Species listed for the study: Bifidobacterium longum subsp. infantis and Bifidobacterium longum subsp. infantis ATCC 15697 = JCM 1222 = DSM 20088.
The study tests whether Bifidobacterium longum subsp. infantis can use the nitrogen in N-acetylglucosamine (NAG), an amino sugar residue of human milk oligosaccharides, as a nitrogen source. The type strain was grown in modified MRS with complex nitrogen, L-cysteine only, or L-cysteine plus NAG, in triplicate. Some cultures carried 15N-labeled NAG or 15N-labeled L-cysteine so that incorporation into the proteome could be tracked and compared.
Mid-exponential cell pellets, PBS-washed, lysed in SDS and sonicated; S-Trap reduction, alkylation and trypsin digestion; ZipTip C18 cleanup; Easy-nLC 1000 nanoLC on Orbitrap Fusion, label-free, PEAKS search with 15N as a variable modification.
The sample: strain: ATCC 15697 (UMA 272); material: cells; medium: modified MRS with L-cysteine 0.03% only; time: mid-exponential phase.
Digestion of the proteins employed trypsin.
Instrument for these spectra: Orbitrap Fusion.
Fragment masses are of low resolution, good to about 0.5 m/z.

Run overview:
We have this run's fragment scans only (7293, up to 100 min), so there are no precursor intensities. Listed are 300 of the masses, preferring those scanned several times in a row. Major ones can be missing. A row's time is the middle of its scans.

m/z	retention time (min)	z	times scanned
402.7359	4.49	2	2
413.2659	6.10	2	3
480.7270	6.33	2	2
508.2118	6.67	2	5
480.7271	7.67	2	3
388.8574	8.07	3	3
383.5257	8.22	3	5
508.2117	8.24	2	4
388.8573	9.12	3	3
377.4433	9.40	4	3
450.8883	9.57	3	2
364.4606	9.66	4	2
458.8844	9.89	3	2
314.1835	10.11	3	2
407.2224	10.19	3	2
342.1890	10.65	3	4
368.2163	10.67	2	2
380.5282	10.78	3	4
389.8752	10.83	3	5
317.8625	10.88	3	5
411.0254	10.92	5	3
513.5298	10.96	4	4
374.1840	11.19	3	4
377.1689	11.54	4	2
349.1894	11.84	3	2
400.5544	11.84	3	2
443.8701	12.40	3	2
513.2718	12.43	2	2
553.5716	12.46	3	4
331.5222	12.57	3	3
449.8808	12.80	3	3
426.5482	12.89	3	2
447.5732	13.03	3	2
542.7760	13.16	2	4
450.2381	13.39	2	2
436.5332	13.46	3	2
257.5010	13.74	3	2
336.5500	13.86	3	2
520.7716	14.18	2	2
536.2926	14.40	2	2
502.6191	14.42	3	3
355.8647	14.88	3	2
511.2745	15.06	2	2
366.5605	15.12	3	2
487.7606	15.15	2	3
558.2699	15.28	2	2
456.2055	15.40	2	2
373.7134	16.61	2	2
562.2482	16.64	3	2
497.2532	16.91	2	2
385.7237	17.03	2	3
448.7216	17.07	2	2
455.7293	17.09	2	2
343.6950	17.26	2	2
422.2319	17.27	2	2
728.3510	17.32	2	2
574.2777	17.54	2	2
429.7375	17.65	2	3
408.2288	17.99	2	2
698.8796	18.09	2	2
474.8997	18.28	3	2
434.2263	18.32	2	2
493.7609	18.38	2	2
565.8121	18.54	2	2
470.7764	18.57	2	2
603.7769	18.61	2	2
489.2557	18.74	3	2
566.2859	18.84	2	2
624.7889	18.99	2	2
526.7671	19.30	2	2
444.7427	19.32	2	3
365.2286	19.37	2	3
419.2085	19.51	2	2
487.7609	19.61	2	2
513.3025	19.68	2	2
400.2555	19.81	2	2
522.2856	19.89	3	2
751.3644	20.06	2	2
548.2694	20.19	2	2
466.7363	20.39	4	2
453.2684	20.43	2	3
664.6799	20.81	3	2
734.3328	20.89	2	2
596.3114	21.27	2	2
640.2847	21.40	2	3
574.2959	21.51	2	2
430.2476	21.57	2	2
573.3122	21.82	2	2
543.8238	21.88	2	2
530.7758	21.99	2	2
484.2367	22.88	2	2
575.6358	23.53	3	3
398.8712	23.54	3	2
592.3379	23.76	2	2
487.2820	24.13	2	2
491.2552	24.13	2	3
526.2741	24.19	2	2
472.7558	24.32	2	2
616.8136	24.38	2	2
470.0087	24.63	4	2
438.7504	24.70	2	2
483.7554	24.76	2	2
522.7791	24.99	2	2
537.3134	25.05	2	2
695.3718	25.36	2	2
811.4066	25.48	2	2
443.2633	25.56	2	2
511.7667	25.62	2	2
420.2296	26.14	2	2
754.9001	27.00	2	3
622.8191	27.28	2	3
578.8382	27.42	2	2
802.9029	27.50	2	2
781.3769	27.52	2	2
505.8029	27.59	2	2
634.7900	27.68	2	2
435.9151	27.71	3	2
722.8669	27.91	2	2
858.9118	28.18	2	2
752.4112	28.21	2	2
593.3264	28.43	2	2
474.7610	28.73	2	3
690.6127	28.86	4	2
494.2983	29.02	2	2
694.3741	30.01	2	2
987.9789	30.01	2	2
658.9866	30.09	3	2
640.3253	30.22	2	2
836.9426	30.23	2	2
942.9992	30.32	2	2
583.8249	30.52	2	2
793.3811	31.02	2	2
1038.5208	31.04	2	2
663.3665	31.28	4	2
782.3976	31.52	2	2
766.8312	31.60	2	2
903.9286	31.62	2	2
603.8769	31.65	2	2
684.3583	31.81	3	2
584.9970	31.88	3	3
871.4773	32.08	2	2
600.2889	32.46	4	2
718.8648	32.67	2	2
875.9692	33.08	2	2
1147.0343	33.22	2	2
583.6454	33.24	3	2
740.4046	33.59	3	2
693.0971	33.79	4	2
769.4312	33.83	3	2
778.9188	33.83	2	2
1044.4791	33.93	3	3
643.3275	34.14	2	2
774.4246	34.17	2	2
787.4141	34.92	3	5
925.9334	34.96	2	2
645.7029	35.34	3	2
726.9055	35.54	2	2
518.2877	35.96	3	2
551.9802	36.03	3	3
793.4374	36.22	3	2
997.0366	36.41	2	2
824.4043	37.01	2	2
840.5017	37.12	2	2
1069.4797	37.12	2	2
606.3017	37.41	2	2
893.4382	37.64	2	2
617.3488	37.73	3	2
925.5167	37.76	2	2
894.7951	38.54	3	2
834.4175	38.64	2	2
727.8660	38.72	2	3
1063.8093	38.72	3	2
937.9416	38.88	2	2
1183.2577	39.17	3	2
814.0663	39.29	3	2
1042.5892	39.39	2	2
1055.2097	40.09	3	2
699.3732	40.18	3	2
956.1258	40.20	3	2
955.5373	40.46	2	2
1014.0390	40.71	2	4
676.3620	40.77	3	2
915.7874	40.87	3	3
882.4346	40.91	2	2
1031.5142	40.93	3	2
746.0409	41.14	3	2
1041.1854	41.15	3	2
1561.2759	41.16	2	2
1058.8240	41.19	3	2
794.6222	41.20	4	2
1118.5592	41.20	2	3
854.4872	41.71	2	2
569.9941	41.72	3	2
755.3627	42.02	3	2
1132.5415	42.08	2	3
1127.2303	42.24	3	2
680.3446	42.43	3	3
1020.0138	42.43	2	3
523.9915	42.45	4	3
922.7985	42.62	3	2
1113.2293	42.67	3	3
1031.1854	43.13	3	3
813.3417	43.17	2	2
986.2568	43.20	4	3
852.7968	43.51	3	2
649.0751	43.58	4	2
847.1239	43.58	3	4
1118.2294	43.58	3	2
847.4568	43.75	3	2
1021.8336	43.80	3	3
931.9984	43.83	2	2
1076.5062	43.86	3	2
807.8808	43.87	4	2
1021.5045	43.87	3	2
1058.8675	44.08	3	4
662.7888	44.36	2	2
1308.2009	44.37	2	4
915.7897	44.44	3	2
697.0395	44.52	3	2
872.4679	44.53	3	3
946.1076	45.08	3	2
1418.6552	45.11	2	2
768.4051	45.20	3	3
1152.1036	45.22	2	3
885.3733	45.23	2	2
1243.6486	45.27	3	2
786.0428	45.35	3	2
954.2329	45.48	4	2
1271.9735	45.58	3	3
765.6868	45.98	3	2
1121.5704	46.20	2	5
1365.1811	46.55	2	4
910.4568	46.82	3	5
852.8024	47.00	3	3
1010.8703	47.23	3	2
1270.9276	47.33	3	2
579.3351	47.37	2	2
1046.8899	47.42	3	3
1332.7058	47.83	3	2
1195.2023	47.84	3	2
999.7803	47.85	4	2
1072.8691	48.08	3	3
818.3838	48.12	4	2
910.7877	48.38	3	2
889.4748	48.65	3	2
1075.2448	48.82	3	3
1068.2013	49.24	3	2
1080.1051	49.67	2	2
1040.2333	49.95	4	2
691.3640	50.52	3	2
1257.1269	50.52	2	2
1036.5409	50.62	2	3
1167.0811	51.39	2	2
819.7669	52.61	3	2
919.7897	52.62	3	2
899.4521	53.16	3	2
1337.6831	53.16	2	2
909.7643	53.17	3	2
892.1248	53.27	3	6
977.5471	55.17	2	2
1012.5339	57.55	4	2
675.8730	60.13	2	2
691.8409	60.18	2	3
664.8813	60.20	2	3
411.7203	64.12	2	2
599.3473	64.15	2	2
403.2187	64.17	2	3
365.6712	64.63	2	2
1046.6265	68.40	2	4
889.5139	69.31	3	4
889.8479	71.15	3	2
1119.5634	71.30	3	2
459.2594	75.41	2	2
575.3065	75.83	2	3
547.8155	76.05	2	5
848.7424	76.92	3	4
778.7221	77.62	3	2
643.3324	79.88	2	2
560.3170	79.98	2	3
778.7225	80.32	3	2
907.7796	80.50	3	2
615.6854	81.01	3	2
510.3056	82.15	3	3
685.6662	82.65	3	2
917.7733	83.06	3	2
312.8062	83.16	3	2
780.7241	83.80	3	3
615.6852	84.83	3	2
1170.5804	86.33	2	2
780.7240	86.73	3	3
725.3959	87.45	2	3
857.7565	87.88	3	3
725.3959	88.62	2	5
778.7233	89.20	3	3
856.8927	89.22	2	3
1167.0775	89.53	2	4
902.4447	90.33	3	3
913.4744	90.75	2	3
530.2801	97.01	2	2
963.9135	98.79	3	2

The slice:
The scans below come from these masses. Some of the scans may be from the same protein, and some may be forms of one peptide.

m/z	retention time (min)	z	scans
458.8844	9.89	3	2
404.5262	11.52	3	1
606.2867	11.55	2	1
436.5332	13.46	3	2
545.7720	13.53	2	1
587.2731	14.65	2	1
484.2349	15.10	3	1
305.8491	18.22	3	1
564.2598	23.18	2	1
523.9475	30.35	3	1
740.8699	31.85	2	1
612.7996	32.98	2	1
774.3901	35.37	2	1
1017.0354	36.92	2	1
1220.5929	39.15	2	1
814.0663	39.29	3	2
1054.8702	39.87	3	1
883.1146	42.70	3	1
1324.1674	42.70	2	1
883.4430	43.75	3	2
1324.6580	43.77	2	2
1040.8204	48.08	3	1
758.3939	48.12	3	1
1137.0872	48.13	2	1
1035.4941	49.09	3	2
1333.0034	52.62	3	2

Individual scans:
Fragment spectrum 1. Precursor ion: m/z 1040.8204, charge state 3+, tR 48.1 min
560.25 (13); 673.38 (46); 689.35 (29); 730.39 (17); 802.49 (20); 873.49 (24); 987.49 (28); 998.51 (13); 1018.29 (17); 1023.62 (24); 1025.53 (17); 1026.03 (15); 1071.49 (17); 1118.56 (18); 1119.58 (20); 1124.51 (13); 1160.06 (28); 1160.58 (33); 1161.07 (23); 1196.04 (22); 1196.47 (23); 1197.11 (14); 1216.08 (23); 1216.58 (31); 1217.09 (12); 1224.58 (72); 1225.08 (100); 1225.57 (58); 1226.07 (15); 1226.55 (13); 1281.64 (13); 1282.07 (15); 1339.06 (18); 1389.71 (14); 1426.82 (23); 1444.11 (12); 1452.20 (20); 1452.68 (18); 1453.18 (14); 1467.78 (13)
Top hit: DLAM[Oxidation]LIGPDEPWLDTDGFMNALDENLAK
Conf.: 0.90
Peaks accounted for: y6 689.35 | y7 802.49 | y8 873.49 | y9 987.49 | y10 1118.56 | y18++ 1025.53 | y21++ 1196.47 | y22++ 1224.58 | b5 560.25 | b6 673.38 | b7 730.39 | b10 1071.49 | b13 1467.78 | b20++ 1124.51 | b21++ 1160.06 | b22++ 1216.58 | b24++ 1339.06 | b26++ 1452.20

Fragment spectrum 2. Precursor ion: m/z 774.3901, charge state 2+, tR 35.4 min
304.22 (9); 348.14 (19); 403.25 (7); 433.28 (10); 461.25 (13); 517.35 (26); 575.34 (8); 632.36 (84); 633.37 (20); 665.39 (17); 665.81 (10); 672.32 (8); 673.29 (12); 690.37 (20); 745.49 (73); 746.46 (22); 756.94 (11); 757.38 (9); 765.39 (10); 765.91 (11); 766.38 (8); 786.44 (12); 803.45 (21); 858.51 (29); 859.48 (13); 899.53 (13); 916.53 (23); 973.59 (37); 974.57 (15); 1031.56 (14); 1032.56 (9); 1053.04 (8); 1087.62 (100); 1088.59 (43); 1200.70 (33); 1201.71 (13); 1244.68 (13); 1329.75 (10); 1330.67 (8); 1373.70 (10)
Top hit: FAEINDLLDNVER
Conf.: 0.99
Peaks accounted for: y2 304.22 | y3 403.25 | y4 517.35 | y5 632.36 | y6 745.49 | y7 858.51 | y8 973.59 | y9 1087.62 | y10 1200.70 | y11 1329.75 | y11++ 665.39 | b3 348.14 | b4 461.25 | b5 575.34 | b6 690.37 | b7 803.45 | b8 916.53 | b9 1031.56 | b11 1244.68 | b12 1373.70 | b6-H2O 672.32 | b6-NH3 673.29 | b7-NH3 786.44 | b8-NH3 899.53 | a4 433.28 | parent-H2O++ 765.39 | y5 isotope 633.37 | y6 isotope 746.46 | y7 isotope 859.48 | y8 isotope 974.57 | b9 isotope 1032.56 | y9 isotope 1088.59 | y10 isotope 1201.71 | y11 isotope 1330.67

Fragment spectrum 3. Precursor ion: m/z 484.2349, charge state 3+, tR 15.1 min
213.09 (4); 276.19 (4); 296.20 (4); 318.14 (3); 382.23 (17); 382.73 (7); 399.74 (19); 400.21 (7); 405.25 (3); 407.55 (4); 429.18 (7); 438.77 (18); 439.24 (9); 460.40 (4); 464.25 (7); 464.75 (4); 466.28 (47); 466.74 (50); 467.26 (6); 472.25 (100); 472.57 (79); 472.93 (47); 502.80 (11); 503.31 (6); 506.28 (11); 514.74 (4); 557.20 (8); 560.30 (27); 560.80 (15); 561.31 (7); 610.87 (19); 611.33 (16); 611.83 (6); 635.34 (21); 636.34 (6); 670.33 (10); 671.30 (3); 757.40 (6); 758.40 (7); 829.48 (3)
Top hit: ETTDQLKETEEK
Conf.: 0.99
Peaks accounted for: y2 276.19 | y3 405.25 | y4 506.28 | y5 635.34 | y5++ 318.14 | y6++ 382.23 | y7++ 438.77 | y8++ 502.80 | y9++ 560.30 | y10++ 610.87 | b8++ 472.93 | b2-H2O 213.09 | b4-H2O 429.18 | b5-H2O 557.20 | b6-H2O 670.33 | b7-H2O++ 399.74 | y5 isotope 636.34

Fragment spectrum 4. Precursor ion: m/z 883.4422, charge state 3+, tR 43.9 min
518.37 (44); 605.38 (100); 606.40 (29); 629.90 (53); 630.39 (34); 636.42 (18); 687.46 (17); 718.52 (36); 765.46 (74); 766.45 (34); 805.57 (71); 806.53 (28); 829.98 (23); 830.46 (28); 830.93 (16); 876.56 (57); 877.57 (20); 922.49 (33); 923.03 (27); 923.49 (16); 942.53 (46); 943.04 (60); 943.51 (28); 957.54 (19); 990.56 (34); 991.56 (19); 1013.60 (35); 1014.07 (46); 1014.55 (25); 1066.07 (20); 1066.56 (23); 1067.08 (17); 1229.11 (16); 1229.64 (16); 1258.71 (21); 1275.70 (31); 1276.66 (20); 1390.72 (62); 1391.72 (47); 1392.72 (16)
Top hit: FLFLDEPQN[Deamidated]GLDPDGIASLSETLR
Conf.: 0.85
Peaks accounted for: y4 518.37 | y5 605.38 | y6 718.52 | y7 805.57 | y8 876.56 | y12 1258.71 | y12++ 629.90 | y13++ 687.46 | y16++ 829.98 | y18++ 942.53 | b5 636.42 | b6 765.46 | b8 990.56 | b11 1275.70 | b12 1390.72 | b17++ 922.49 | b20++ 1066.07 | b19-H2O++ 1013.60 | y5 isotope 606.40 | b6 isotope 766.45 | y7 isotope 806.53 | y8 isotope 877.57 | b8 isotope 991.56 | b11 isotope 1276.66 | b12 isotope 1391.72

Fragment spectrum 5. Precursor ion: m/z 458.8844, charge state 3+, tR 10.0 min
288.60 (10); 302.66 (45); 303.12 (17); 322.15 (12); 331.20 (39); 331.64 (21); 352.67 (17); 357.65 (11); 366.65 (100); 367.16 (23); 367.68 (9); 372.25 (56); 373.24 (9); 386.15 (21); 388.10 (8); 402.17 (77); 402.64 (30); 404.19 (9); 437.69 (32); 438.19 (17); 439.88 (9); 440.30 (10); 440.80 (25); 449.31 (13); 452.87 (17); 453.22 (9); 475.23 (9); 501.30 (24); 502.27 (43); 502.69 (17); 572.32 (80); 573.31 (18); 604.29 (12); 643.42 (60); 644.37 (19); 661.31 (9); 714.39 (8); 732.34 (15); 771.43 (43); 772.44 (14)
Top hit: HEHAEGAAAEPGAK
Conf.: 0.99
Peaks accounted for: y4 372.25 | y5 501.30 | y6 572.32 | y7 643.42 | y7++ 322.15 | y8 714.39 | y9 771.43 | b3 404.19 | b4 475.23 | b5 604.29 | b5++ 302.66 | b6 661.31 | b6++ 331.20 | b7 732.34 | b7++ 366.65 | b8++ 402.17 | b9++ 437.69 | b10++ 502.27 | y8++ or b7-H2O++ 357.65 | b3-H2O or y9++ 386.15 | parent-H2O+++ 453.22 | y4 isotope 373.24 | y6 isotope 573.31 | y7 isotope 644.37 | y9 isotope 772.44

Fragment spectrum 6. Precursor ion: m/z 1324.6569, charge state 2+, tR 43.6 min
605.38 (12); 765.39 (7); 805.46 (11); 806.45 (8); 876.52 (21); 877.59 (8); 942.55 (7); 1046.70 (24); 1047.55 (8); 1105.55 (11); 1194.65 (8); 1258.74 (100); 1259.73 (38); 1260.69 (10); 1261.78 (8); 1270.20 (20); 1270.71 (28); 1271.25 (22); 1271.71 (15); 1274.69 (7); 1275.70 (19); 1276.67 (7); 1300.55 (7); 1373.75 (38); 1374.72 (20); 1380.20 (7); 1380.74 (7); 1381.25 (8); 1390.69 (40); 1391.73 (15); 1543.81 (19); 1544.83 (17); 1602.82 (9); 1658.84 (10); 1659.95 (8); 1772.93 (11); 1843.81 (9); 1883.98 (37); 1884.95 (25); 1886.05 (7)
Same neutral mass as scan 4, at another charge and at about the same time. Shared peaks include that scan's b6, b11, b12, y5, y7, y8, y12 and y18++.
Top hit: FLFLDEPQN[Deamidated]GLDPDGIASLSETLR
Conf.: 0.90
Peaks accounted for: y5 605.38 | y7 805.46 | y8 876.52 | y10 1046.70 | y12 1258.74 | y13 1373.75 | y15 1543.81 | y16 1658.84 | y18 1883.98 | y18++ 942.55 | y22++ 1194.65 | b6 765.39 | b9 1105.55 | b11 1275.70 | b12 1390.69 | b14 1602.82 | b16 1772.93 | b17 1843.81 | y8 isotope 877.59 | y10 isotope 1047.55 | y12 isotope 1259.73 | b11 isotope 1276.67 | y13 isotope 1374.72 | b12 isotope 1391.73 | y15 isotope 1544.83 | y16 isotope 1659.95 | y18 isotope 1884.95

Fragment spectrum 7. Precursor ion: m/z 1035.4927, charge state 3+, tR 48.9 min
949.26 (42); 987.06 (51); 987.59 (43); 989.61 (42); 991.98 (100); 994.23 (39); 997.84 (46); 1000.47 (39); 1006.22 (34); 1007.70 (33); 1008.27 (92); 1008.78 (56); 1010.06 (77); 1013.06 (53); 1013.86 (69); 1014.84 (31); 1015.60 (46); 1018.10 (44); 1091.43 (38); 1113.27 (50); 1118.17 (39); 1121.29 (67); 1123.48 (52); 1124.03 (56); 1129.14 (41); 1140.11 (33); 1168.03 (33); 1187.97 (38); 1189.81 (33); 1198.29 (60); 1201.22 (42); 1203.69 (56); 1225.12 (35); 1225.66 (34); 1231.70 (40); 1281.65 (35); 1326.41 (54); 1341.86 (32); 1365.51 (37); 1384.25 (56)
Top hit: DLAMLIGPDEPWLDTDGFMNALDENLAK
Conf.: 0.60
Peaks accounted for: y9 987.59 | b18++ 994.23

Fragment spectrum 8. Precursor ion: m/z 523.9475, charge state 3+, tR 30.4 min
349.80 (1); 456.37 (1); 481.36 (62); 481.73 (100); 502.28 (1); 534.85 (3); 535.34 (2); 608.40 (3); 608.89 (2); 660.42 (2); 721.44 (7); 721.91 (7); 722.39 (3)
Top hit: GAPEFWIANVRPGR
Conf.: 0.90
Peaks accounted for: y10++ 608.40 | y12++ 721.44 | y12+++ 481.73 | b5 502.28

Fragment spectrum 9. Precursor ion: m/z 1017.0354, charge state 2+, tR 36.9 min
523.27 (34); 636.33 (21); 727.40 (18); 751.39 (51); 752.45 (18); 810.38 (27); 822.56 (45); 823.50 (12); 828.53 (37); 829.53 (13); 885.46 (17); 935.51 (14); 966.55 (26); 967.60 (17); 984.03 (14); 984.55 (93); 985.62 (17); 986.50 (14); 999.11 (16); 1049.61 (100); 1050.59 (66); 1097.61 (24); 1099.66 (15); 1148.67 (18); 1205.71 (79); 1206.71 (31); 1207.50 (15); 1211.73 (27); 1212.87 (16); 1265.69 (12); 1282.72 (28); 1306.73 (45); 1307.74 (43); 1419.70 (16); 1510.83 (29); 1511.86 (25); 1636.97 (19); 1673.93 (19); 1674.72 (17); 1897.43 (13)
Top hit: AVQVTDLTGVNLADLYQGR
Conf.: 0.99
Peaks accounted for: y4 523.27 | y5 636.33 | y6 751.39 | y7 822.56 | y8 935.51 | y9 1049.61 | y10 1148.67 | y11 1205.71 | y12 1306.73 | y13 1419.70 | b7 727.40 | b8 828.53 | b9 885.46 | b10 984.55 | b12 1211.73 | b13 1282.72 | b15 1510.83 | b16 1673.93 | b8-H2O 810.38 | b10-H2O 966.55 | b13-NH3 1265.69 | y6 isotope 752.45 | y7 isotope 823.50 | b8 isotope 829.53 | b10 isotope 985.62 | y9 isotope 1050.59 | y11 isotope 1206.71 | b12 isotope 1212.87 | y12 isotope 1307.74 | b15 isotope 1511.86

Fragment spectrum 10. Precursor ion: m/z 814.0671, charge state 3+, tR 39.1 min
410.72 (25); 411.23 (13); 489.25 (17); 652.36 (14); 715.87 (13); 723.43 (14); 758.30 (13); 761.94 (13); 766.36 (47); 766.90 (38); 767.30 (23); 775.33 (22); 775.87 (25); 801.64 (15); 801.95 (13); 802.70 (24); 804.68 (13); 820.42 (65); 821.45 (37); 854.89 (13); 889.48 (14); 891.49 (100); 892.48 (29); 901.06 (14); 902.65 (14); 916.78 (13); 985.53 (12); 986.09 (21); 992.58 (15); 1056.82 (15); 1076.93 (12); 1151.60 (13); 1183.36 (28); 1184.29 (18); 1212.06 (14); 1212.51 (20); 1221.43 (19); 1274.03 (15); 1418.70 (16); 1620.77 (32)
Top hit: GGNEINFGDFGIQSLAPAYVTNR
Conf.: 0.90
Peaks accounted for: y4 489.25 | y5 652.36 | y6 723.43 | y7 820.42 | y7++ 410.72 | y8 891.49 | y16++ 854.89 | y18++ 985.53 | b12 1221.43 | b15++ 775.87 | b16 1620.77 | b21++ 1076.93 | b15-H2O++ 766.36 | b16-H2O++ 801.95 | y7 isotope 821.45 | y8 isotope 892.48

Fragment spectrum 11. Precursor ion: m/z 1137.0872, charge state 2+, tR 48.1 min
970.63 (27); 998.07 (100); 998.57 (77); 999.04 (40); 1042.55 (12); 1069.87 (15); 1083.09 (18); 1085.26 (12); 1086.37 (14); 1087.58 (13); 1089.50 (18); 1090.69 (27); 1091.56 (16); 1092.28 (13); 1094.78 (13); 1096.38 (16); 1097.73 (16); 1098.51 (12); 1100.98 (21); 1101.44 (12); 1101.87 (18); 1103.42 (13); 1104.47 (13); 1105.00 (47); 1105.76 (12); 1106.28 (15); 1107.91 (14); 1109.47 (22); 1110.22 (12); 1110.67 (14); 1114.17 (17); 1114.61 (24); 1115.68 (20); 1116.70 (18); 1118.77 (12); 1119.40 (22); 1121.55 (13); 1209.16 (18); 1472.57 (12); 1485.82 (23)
Top hit: DYPGQNIDEATVNELLGALLK
Conf.: 0.90
Peaks accounted for: y9 970.63 | y10 1069.87 | y14 1485.82 | y19++ 998.07 | b10 1103.42 | b10-NH3 1086.37

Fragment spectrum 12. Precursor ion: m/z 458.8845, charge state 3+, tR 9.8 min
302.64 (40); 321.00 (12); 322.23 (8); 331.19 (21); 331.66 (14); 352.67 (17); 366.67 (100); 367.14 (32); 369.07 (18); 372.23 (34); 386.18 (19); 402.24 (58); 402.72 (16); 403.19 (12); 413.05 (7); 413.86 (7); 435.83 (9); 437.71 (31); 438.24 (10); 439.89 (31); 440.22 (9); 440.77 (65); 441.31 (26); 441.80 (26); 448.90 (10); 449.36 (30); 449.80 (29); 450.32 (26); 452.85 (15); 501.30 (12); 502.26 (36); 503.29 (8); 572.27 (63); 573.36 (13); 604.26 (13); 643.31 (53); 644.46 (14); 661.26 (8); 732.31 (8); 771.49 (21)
Same precursor as scan 5 and at about the same time. Shared peaks include that scan's b8++, b9++, b10++, y4, y5, y6, y7 and y9.
Top hit: HEHAEGAAAEPGAK
Conf.: 0.99
Peaks accounted for: y4 372.23 | y5 501.30 | y6 572.27 | y7 643.31 | y9 771.49 | b5 604.26 | b5++ 302.64 | b6 661.26 | b6++ 331.19 | b7 732.31 | b7++ 366.67 | b8++ 402.24 | b9++ 437.71 | b10++ 502.26 | y9++ or b3-H2O 386.18 | y6 isotope 573.36 | y7 isotope 644.46

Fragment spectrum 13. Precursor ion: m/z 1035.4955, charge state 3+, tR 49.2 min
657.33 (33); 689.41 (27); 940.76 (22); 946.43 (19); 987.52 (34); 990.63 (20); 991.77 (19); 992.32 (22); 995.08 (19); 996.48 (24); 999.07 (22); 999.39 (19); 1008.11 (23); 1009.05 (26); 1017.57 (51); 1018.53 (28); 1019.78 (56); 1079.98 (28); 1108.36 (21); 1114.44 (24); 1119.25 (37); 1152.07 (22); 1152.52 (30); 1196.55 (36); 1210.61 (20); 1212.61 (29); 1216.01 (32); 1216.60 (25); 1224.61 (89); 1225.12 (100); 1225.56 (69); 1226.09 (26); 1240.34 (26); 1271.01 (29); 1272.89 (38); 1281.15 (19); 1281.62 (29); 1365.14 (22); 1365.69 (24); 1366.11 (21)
Against scan 1, the neutral mass is about 15.97 Da lighter. The peaks in common include scan 1's y6, y9 and y22++. Moved by the same mass, divided by the ion's charge: scan 1's b6 to 657.33, b21++ to 1152.07.
Top hit: DLAMLIGPDEPWLDTDGFMNALDENLAK
Conf.: 0.60
Peaks accounted for: y6 689.41 | y9 987.52 | y22++ 1224.61 | y23++ 1281.15 | b6 657.33 | b11 1152.52 | b21++ 1152.07

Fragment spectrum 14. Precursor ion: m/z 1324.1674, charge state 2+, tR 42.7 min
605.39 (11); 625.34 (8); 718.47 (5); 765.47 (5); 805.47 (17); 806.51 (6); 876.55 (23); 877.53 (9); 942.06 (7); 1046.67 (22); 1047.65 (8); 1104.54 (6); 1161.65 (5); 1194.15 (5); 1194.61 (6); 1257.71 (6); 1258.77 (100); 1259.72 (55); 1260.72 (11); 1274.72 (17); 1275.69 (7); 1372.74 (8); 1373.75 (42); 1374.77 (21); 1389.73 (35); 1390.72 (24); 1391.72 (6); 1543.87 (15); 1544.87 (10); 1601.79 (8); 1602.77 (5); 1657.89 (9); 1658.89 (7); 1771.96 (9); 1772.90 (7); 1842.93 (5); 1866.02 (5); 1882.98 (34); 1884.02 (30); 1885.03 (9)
Compared with scan 6, this peptide measures about 0.98 Da lighter. Shared peaks include scan 6's y7, y8, y10, y12, y13, y15, y18++ and y22++.
Top hit: FLFLDEPQNGLDPDGIASLSETLR
Conf.: 0.99
Peaks accounted for: y5 605.39 | y6 718.47 | y7 805.47 | y8 876.55 | y10 1046.67 | y12 1258.77 | y13 1373.75 | y15 1543.87 | y16 1657.89 | y18 1882.98 | y18++ 942.06 | y22++ 1194.15 | b6 765.47 | b9 1104.54 | b11 1274.72 | b12 1389.73 | b14 1601.79 | b16 1771.96 | b17 1842.93 | y18-NH3 1866.02 | b11-NH3 1257.71 | b12-NH3 1372.74 | y7 isotope 806.51 | y8 isotope 877.53 | y10 isotope 1047.65 | y12 isotope 1259.72 | b11 isotope 1275.69 | y13 isotope 1374.77 | b12 isotope 1390.72 | y15 isotope 1544.87 | b14 isotope 1602.77 | b16 isotope 1772.90 | y18 isotope 1884.02

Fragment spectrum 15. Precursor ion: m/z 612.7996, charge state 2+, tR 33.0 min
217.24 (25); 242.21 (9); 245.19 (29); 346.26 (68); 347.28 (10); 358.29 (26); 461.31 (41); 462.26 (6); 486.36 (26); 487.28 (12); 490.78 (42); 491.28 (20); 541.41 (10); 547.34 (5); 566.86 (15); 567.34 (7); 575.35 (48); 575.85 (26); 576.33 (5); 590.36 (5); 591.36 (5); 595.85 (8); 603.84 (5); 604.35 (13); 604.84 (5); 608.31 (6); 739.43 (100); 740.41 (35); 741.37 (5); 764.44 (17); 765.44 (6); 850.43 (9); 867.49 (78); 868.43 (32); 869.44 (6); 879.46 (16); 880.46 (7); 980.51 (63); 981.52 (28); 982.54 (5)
Top hit: MLLQMFDNRG
Conf.: 0.90
Peaks accounted for: y3 346.26 | y4 461.31 | y5 608.31 | y6 739.43 | y7 867.49 | y8 980.51 | y8++ 490.78 | y9++ 547.34 | b2 245.19 | b3 358.29 | b4 486.36 | b6 764.44 | b7 879.46 | b9++ 575.35 | y5-H2O 590.36 | y7-NH3 850.43 | a2 217.24 | parent-H2O++ 603.84 | y4 isotope 462.26 | y6 isotope 740.41 | b6 isotope 765.44 | y7 isotope 868.43 | b7 isotope 880.46 | y8 isotope 981.52

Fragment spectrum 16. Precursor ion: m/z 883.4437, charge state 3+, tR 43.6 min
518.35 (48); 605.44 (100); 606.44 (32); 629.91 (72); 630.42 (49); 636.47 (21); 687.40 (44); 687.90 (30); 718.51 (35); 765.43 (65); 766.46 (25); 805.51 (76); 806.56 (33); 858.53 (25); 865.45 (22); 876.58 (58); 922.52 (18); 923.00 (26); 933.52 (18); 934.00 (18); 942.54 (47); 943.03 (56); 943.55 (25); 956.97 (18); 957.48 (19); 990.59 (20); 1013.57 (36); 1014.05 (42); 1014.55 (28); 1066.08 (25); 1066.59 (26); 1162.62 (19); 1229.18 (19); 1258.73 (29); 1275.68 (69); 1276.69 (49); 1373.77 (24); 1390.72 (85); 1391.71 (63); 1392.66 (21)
Same precursor as scan 4 and at about the same time. Recurring here: that scan's y5, y6, y7, y8, y12, y12++, y13++ and y18++.
Top hit: FLFLDEPQN[Deamidated]GLDPDGIASLSETLR
Conf.: 0.85
Peaks accounted for: y4 518.35 | y5 605.44 | y6 718.51 | y7 805.51 | y8 876.58 | y12 1258.73 | y12++ 629.91 | y13 1373.77 | y13++ 687.40 | y18++ 942.54 | b5 636.47 | b6 765.43 | b8 990.59 | b10 1162.62 | b11 1275.68 | b12 1390.72 | b17++ 922.52 | b20++ 1066.08 | y8-H2O 858.53 | y18-H2O++ 933.52 | b18-H2O++ 956.97 | b19-H2O++ 1013.57 | y5 isotope 606.44 | b6 isotope 766.46 | y7 isotope 806.56 | b11 isotope 1276.69 | b12 isotope 1391.71

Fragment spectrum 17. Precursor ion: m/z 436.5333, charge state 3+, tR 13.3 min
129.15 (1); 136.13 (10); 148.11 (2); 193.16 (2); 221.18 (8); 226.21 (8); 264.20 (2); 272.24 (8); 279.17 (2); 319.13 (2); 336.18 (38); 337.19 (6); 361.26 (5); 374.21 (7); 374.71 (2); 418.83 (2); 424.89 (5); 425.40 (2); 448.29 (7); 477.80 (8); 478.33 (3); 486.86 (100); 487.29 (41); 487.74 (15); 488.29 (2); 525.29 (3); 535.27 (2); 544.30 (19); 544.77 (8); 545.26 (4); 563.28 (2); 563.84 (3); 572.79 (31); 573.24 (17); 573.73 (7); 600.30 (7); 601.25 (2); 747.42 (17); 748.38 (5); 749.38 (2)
Top hit: YGDPKPSDSGER
Conf.: 0.99
Peaks accounted for: y3 361.26 | y4 448.29 | y5 563.28 | y7 747.42 | y7++ 374.21 | y9++ 486.86 | y11++ 572.79 | b2 221.18 | b3 336.18 | y9-H2O++ 477.80 | y11-H2O++ 563.84 | b5-H2O++ 272.24 | y10++ or b5-NH3 544.30 | immonium Y 136.13 | y7 isotope 748.38

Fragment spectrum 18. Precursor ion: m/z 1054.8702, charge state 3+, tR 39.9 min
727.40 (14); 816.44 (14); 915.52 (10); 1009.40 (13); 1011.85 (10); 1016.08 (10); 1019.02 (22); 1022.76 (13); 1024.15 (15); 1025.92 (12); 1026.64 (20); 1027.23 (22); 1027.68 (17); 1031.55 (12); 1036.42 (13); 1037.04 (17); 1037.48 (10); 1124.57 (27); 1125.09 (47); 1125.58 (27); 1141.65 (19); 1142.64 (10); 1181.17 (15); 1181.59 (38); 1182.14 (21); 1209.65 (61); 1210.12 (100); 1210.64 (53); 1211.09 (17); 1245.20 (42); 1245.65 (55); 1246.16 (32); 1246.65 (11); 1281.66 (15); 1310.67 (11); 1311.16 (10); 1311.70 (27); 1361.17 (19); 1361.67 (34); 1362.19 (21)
Top hit: VASALTMAGLEPADFLDRYPIDLSGGQAQR
Conf.: 0.90
Peaks accounted for: y8 816.44 | y21++ 1181.59 | y22++ 1209.65 | y23++ 1245.20 | y24++ 1310.67 | y25++ 1361.67 | b10 915.52 | b8-H2O 727.40 | y18++ or b19++ 1011.85 | b11-H2O or y10-H2O 1026.64 | y20++ or y11-NH3 1124.57 | y11 or b12 1141.65

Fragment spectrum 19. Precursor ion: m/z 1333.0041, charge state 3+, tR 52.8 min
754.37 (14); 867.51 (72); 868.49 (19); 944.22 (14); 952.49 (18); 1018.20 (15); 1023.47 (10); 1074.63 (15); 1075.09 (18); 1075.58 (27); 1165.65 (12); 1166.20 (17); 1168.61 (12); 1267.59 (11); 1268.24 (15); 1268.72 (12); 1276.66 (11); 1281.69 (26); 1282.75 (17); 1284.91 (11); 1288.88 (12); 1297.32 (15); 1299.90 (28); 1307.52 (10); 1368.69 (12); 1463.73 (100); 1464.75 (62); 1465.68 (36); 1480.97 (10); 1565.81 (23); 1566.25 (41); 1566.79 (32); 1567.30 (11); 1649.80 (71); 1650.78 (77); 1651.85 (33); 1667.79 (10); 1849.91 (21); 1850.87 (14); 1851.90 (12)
Top hit: EAIAQVAALPAVTEAAEAGSALISLWPLTEAMQMDNDAK
Conf.: 0.60
Peaks accounted for: y8 952.49 | y9 1023.47 | y13 1463.73 | y14 1649.80 | y16 1849.91 | y24++ 1281.69 | y30++ 1566.25 | b8 754.37 | b9 867.51 | b22++ 1018.20 | b26++ 1267.59 | b25-H2O++ 1165.65 | b9 isotope 868.49 | y13 isotope 1464.75 | y14 isotope 1650.78 | y16 isotope 1850.87

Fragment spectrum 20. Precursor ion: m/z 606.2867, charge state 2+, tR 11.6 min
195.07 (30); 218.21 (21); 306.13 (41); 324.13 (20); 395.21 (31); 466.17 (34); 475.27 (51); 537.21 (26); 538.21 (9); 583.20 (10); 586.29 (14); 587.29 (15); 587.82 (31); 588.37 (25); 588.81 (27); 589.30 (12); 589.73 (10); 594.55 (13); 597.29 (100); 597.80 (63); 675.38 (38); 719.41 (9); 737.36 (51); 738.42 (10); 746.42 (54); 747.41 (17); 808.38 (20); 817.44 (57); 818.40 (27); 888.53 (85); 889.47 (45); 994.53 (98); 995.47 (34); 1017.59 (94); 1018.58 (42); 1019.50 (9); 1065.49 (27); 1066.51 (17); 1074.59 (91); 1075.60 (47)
Top hit: HGEAAAAEAGEAK
Conf.: 0.99
Peaks accounted for: y2 218.21 | y5 475.27 | y7 675.38 | y8 746.42 | y9 817.44 | y10 888.53 | y11 1017.59 | y12 1074.59 | b2 195.07 | b3 324.13 | b4 395.21 | b5 466.17 | b6 537.21 | b8 737.36 | b9 808.38 | b11 994.53 | b12 1065.49 | y6-H2O 586.29 | y6-NH3 587.29 | b3-H2O 306.13 | b8-H2O 719.41 | parent-H2O++ 597.29 | b6 isotope 538.21 | b8 isotope 738.42 | y8 isotope 747.41 | y9 isotope 818.40 | y10 isotope 889.47 | b11 isotope 995.47 | y11 isotope 1018.58 | b12 isotope 1066.51 | y12 isotope 1075.60

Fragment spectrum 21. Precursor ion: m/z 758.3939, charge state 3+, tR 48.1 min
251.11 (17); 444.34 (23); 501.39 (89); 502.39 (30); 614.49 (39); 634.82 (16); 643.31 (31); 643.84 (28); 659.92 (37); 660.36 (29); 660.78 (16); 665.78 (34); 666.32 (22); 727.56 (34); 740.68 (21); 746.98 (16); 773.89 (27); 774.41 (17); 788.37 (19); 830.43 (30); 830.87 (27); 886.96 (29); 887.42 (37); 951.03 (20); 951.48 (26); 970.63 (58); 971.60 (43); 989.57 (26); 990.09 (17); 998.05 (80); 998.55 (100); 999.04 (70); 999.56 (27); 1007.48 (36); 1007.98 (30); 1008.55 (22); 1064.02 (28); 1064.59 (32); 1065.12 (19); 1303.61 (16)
Top hit: DYPGQNIDEATVNELLGALLK
Conf.: 0.90
Peaks accounted for: y4 444.34 | y5 501.39 | y6 614.49 | y7 727.56 | y9 970.63 | y19++ 998.05 | b7 788.37 | b12 1303.61 | b14++ 773.89 | b15++ 830.43 | b16++ 887.42 | b18++ 951.03 | b19++ 1007.48 | b20++ 1064.02 | b12-H2O++ 643.31 | a2 251.11 | y5 isotope 502.39 | y9 isotope 971.60

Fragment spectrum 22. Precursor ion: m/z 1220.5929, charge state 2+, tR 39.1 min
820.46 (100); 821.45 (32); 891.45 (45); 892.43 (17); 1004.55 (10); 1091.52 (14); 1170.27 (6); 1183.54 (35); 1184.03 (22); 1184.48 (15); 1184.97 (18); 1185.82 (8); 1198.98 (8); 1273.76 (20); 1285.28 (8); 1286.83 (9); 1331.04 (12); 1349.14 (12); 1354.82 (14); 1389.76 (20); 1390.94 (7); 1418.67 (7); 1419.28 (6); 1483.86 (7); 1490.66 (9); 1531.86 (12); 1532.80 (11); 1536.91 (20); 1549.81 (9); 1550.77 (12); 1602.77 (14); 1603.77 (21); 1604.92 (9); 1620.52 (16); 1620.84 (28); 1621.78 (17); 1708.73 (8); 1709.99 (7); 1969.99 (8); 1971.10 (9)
Same neutral mass as scan 10, at another charge and at about the same time. The peaks in common include scan 10's b16, y7 and y8.
Top hit: GGNEINFGDFGIQSLAPAYVTNR
Conf.: 0.90
Peaks accounted for: y7 820.46 | y8 891.45 | y9 1004.55 | y10 1091.52 | y13 1389.76 | y14 1536.91 | y16 1708.73 | y18 1969.99 | b15 1549.81 | b16 1620.84 | b14-H2O 1418.67 | b15-H2O 1531.86 | b16-H2O 1602.77 | b16-NH3 1603.77 | y7 isotope 821.45 | y8 isotope 892.43 | y13 isotope 1390.94 | b16-NH3 isotope 1604.92 | b16 isotope 1621.78 | y18 isotope 1971.10

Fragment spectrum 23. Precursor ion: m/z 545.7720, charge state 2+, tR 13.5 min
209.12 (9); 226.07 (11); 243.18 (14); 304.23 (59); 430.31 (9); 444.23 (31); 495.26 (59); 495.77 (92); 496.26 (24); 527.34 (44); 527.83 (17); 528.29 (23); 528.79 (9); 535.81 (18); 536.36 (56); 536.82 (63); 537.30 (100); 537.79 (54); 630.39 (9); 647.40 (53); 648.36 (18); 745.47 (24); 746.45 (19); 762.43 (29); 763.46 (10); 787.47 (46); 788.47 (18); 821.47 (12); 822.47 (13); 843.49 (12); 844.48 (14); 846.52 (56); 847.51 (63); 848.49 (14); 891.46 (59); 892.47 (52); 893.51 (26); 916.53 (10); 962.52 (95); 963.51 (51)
Top hit: KAEDTLEER
Conf.: 0.99
Peaks accounted for: y2 304.23 | y5 647.40 | y6 762.43 | y7 891.46 | y8 962.52 | b4 444.23 | b7 787.47 | b8 916.53 | y6-NH3 745.47 | b5-H2O 527.34 | y5-NH3 or a6 630.39 | parent-H2O++ 536.82 | y5 isotope 648.36 | y6 isotope 763.46 | b7 isotope 788.47 | y8 isotope 963.51

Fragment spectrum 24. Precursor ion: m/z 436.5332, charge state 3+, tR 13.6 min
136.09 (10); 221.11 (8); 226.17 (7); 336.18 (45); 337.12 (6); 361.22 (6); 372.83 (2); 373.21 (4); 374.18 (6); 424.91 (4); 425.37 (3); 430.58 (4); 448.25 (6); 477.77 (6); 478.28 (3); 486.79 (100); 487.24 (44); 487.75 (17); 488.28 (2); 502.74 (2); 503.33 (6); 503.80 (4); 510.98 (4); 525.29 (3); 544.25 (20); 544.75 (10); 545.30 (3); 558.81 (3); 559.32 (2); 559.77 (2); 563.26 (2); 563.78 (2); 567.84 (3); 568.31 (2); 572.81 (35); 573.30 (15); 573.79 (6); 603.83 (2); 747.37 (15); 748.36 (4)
Same precursor as scan 17 and at about the same time. Recurring here: that scan's b3, y3, y4, y5, y7, y7++, y9++ and y11++.
Top hit: YGDPKPSDSGER
Conf.: 0.99
Peaks accounted for: y3 361.22 | y4 448.25 | y5 563.26 | y7 747.37 | y7++ 374.18 | y9++ 486.79 | y10++ 544.75 | y11++ 572.81 | b2 221.11 | b3 336.18 | b7++ 373.21 | b10++ 502.74 | immonium Y 136.09 | y7 isotope 748.36

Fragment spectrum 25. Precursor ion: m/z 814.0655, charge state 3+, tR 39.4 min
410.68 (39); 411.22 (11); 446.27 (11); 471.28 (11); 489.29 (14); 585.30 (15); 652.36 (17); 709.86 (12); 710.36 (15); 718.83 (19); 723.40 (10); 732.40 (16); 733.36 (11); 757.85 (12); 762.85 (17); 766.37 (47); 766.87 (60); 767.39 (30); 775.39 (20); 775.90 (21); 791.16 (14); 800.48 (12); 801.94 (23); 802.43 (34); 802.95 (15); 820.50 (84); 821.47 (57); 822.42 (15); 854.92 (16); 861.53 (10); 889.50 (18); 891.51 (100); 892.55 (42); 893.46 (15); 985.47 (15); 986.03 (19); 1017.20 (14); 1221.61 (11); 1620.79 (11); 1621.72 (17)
Same neutral mass as scan 22, at another charge and at about the same time. Recurring here: scan 22's b16, y7 and y8.
Top hit: GGNEINFGDFGIQSLAPAYVTNR
Conf.: 0.90
Peaks accounted for: y4 489.29 | y5 652.36 | y6 723.40 | y7 820.50 | y7++ 410.68 | y8 891.51 | y8++ 446.27 | y16++ 854.92 | y18++ 985.47 | b5 471.28 | b6 585.30 | b7 732.40 | b12 1221.61 | b14++ 718.83 | b15++ 775.39 | b16 1620.79 | b14-H2O++ 709.86 | b15-H2O++ 766.37 | b16-H2O++ 801.94 | b20-H2O++ 1017.20 | y7 isotope 821.47 | y8 isotope 892.55

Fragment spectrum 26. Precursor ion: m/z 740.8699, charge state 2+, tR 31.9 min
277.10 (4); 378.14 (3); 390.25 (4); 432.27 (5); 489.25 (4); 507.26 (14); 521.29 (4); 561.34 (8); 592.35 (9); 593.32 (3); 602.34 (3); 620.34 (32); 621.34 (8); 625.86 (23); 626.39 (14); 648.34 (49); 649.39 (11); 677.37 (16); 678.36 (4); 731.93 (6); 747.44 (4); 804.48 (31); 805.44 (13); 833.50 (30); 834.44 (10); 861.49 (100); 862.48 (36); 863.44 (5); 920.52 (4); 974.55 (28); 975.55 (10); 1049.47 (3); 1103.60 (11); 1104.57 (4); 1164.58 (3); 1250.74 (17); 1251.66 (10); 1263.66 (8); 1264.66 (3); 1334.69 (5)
Top hit: VMFEIGGVSEDVAK
Conf.: 0.99
Peaks accounted for: y4 432.27 | y5 561.34 | y6 648.34 | y7 747.44 | y8 804.48 | y9 861.49 | y10 974.55 | y11 1103.60 | y12 1250.74 | y12++ 625.86 | b3 378.14 | b4 507.26 | b5 620.34 | b6 677.37 | b8 833.50 | b9 920.52 | b10 1049.47 | b11 1164.58 | b12 1263.66 | b13 1334.69 | b4-H2O 489.25 | b5-H2O 602.34 | a5 592.35 | parent-H2O++ 731.93 | b5 isotope 621.34 | b6 isotope 678.36 | y8 isotope 805.44 | b8 isotope 834.44 | y9 isotope 862.48 | y10 isotope 975.55 | y11 isotope 1104.57 | y12 isotope 1251.66 | b12 isotope 1264.66

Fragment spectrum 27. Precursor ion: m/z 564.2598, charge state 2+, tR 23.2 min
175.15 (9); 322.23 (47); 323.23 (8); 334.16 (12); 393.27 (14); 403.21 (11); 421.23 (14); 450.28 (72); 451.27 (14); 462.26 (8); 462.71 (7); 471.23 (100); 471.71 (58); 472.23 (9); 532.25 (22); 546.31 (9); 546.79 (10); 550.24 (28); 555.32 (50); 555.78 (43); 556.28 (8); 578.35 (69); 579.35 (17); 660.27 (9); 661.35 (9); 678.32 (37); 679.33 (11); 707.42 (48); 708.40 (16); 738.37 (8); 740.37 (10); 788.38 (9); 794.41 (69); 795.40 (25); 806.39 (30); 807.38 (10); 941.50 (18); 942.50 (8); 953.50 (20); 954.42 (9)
Top hit: ADFSEQGAFR
Conf.: 0.99
Peaks accounted for: y1 175.15 | y2 322.23 | y3 393.27 | y4 450.28 | y5 578.35 | y6 707.42 | y7 794.41 | y8 941.50 | y8++ 471.23 | b3 334.16 | b4 421.23 | b5 550.24 | b6 678.32 | b8 806.39 | b9 953.50 | b4-H2O 403.21 | b5-H2O 532.25 | b6-H2O 660.27 | b6-NH3 661.35 | b8-H2O 788.38 | parent-H2O++ 555.32 | y4 isotope 451.27 | y5 isotope 579.35 | b6 isotope 679.33 | y6 isotope 708.40 | y7 isotope 795.40 | b8 isotope 807.38 | y8 isotope 942.50 | b9 isotope 954.42

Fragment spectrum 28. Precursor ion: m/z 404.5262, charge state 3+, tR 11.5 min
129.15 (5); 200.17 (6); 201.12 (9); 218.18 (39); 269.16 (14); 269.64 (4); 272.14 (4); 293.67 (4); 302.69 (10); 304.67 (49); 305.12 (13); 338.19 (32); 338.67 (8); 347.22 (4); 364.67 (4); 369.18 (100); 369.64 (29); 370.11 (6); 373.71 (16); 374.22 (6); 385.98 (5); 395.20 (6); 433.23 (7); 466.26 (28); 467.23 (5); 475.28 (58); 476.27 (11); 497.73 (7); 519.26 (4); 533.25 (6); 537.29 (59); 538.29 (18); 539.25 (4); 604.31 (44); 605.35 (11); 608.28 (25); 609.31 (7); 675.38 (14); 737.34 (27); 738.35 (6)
Same neutral mass as scan 20, at another charge and at about the same time. Shared peaks include scan 20's b4, b5, b6, b8, y2, y5 and y7.
Top hit: HGEAAAAEAGEAK
Conf.: 0.99
Peaks accounted for: y2 218.18 | y3 347.22 | y5 475.28 | y6 604.31 | y6++ 302.69 | y7 675.38 | y7++ 338.19 | y8++ 373.71 | b4 395.20 | b5 466.26 | b6 537.29 | b6++ 269.16 | b7 608.28 | b7++ 304.67 | b8 737.34 | b8++ 369.18 | b10++ 433.23 | b11++ 497.73 | b12++ 533.25 | y1-H2O 129.15 | y2-H2O 200.17 | y2-NH3 201.12 | y6-H2O++ 293.67 | y8-H2O++ 364.67 | b6-H2O 519.26 | b5 isotope 467.23 | y5 isotope 476.27 | b6 isotope 538.29 | y6 isotope 605.35 | b7 isotope 609.31 | b8 isotope 738.35

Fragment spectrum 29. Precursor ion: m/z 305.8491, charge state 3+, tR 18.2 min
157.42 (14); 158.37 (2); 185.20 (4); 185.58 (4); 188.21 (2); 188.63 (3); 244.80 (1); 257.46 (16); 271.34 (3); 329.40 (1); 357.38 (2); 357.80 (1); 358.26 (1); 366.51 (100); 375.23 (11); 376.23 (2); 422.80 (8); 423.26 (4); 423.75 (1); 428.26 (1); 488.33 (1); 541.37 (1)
Top hit: AIDKLPMK
Conf.: 0.99
Peaks accounted for: y3 375.23 | y4 488.33 | y6++ 366.51 | y7++ 422.80 | b2 185.20 | b4 428.26 | b5 541.37 | b5++ 271.34 | y3 isotope 376.23

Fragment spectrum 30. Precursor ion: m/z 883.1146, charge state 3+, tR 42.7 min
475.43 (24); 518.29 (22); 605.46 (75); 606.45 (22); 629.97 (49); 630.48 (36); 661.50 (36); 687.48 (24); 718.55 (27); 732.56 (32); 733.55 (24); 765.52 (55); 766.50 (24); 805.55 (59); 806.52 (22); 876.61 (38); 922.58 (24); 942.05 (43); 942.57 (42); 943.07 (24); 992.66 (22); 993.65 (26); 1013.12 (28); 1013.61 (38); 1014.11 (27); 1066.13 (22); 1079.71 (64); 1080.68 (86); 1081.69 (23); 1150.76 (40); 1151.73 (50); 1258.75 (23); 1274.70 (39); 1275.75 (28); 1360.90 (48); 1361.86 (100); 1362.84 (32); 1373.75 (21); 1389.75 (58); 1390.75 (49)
The same neutral mass as scan 14, in a different charge state and at about the same time. Shared peaks include that scan's b12, y5, y6, y7, y8, y12, y13 and y18++.
Top hit: FLFLDEPQNGLDPDGIASLSETLR
Conf.: 0.90
Peaks accounted for: y4 518.29 | y5 605.46 | y6 718.55 | y7 805.55 | y8 876.61 | y12 1258.75 | y12++ 629.97 | y13 1373.75 | y13++ 687.48 | y18++ 942.05 | b6 765.52 | b11 1274.70 | b12 1389.75 | b19-H2O++ 1013.12 | y5 isotope 606.45 | b6 isotope 766.50 | y7 isotope 806.52 | b11 isotope 1275.75 | b12 isotope 1390.75

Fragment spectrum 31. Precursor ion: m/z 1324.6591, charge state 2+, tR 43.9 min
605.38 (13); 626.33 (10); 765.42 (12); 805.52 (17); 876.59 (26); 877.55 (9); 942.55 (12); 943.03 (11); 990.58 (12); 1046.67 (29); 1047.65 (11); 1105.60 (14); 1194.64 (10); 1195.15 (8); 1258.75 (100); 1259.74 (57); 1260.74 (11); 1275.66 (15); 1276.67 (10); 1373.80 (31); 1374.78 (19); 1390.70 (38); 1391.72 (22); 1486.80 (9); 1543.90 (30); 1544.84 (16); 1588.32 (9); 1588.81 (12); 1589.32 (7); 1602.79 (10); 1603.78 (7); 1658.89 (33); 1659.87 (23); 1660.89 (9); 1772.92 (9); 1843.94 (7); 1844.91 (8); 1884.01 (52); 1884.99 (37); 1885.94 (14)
The same neutral mass as scan 4, at another charge and at about the same time. The peaks in common include that scan's b8, b11, b12, y5, y7, y8, y12 and y18++.
Top hit: FLFLDEPQN[Deamidated]GLDPDGIASLSETLR
Conf.: 0.98
Peaks accounted for: y5 605.38 | y7 805.52 | y8 876.59 | y10 1046.67 | y12 1258.75 | y13 1373.80 | y14 1486.80 | y15 1543.90 | y16 1658.89 | y18 1884.01 | y18++ 942.55 | y22++ 1194.64 | b6 765.42 | b8 990.58 | b9 1105.60 | b11 1275.66 | b12 1390.70 | b14 1602.79 | b15 1659.87 | b16 1772.92 | b17 1843.94 | y8 isotope 877.55 | y10 isotope 1047.65 | y12 isotope 1259.74 | b11 isotope 1276.67 | y13 isotope 1374.78 | b12 isotope 1391.72 | y15 isotope 1544.84 | b14 isotope 1603.78 | b15 isotope 1660.89 | b17 isotope 1844.91 | y18 isotope 1884.99

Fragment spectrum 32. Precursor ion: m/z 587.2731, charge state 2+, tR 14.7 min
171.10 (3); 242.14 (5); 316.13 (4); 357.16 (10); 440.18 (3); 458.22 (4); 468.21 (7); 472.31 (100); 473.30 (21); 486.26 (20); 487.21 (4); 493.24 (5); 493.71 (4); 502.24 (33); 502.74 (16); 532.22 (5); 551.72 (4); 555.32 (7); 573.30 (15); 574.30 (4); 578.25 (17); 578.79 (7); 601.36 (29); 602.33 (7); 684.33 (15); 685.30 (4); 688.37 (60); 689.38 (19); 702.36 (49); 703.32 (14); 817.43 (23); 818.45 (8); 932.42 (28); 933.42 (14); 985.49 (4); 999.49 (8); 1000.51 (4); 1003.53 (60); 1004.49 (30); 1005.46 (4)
Top hit: AVADESEPAER
Conf.: 0.99
Peaks accounted for: y4 472.31 | y5 601.36 | y6 688.37 | y7 817.43 | y8 932.42 | y9 1003.53 | y9++ 502.24 | y10++ 551.72 | b2 171.10 | b3 242.14 | b4 357.16 | b5 486.26 | b6 573.30 | b7 702.36 | b10 999.49 | y9-H2O 985.49 | y9-H2O++ 493.24 | b5-H2O 468.21 | b6-H2O 555.32 | b7-H2O 684.33 | parent-H2O++ 578.25 | y4 isotope 473.30 | b5 isotope 487.21 | b6 isotope 574.30 | y5 isotope 602.33 | b7-H2O isotope 685.30 | y6 isotope 689.38 | b7 isotope 703.32 | y7 isotope 818.45 | y8 isotope 933.42 | b10 isotope 1000.51 | y9 isotope 1004.49

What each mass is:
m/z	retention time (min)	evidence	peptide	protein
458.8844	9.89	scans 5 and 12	HEHAEGAAAEPGAK	Cupin (B7GSS6)
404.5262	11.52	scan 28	HGEAAAAEAGEAK	Cupin (B7GSS6)
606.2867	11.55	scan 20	HGEAAAAEAGEAK	Cupin (B7GSS6)
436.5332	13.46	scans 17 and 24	YGDPKPSDSGER	Response regulator receiver and ANTAR domain protein (B7GSY9)
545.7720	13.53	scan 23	KAEDTLEER	Response regulator receiver and ANTAR domain protein (B7GSY9)
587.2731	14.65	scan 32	AVADESEPAER	Response regulator receiver and ANTAR domain protein (B7GSY9)
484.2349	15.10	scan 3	ETTDQLKETEEK	Response regulator receiver and ANTAR domain protein (B7GSY9)
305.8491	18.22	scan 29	AIDKLPMK	rplP
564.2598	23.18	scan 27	ADFSEQGAFR	Response regulator receiver and ANTAR domain protein (B7GSY9)
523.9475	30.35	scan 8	GAPEFWIANVRPGR	rplP
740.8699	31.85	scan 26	VMFEIGGVSEDVAK	rplP
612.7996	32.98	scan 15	MLLQMFDNRG	Cupin (B7GSS6)
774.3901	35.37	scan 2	FAEINDLLDNVER	Response regulator receiver and ANTAR domain protein (B7GSY9)
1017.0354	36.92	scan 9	AVQVTDLTGVNLADLYQGR	ABC transporter related (B7GRR7)
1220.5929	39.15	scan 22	GGNEINFGDFGIQSLAPAYVTNR	rplP
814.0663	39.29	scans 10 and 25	GGNEINFGDFGIQSLAPAYVTNR	rplP
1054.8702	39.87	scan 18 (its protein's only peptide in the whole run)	VASALTMAGLEPADFLDRYPIDLSGGQAQR	ABC transporter related (B7GUC9) (rests on one peptide)
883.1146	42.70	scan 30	FLFLDEPQNGLDPDGIASLSETLR	ABC transporter related (B7GRR7)
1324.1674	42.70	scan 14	FLFLDEPQNGLDPDGIASLSETLR	ABC transporter related (B7GRR7)
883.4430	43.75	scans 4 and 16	FLFLDEPQN[Deamidated]GLDPDGIASLSETLR	ABC transporter related (B7GRR7)
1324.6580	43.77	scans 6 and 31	FLFLDEPQN[Deamidated]GLDPDGIASLSETLR	ABC transporter related (B7GRR7)
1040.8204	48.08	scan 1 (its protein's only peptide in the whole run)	DLAM[Oxidation]LIGPDEPWLDTDGFMNALDENLAK	Isocitrate dehydrogenase [NADP] (B7GQR3) (rests on one peptide)
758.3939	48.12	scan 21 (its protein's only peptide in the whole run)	DYPGQNIDEATVNELLGALLK	pyridoxal kinase (B7GSU3) (rests on one peptide)
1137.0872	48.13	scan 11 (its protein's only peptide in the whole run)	DYPGQNIDEATVNELLGALLK	pyridoxal kinase (B7GSU3) (rests on one peptide)
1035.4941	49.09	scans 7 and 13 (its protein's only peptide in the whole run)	DLAMLIGPDEPWLDTDGFMNALDENLAK (uncertain)	Isocitrate dehydrogenase [NADP] (B7GQR3), if the peptide is right (rests on one peptide)
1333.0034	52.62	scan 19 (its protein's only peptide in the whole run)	EAIAQVAALPAVTEAAEAGSALISLWPLTEAMQMDNDAK (uncertain)	Unassigned protein (B7GT93), if the peptide is right (rests on one peptide)

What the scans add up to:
- Scans 2, 3, 17, 23, 24, 27 and 32: 6 peptides of Response regulator receiver and ANTAR domain protein (Blon_1744, B7GSY9). These scans cover residues 25-35, 162-174, 181-192, 195-203, 217-226 and 250-261 of its 261 residues.
- Scans 4, 6, 9, 14, 16, 30 and 31: 2 peptides of ABC transporter related (Blon_1411, B7GRR7). These scans cover residues 143-166 and 200-218 of its 218 residues.
- Scans 5, 12, 15, 20 and 28: 3 peptides of Cupin (Blon_1680, B7GSS6). These scans cover residues 47-60, 67-79 and 195-204 of its 204 residues.
- Scans 8, 10, 22, 25, 26 and 29: 4 peptides of Large ribosomal subunit protein uL16 (rplP, B7GND3). These scans cover residues 23-45, 88-115 and 121-128 of its 139 residues.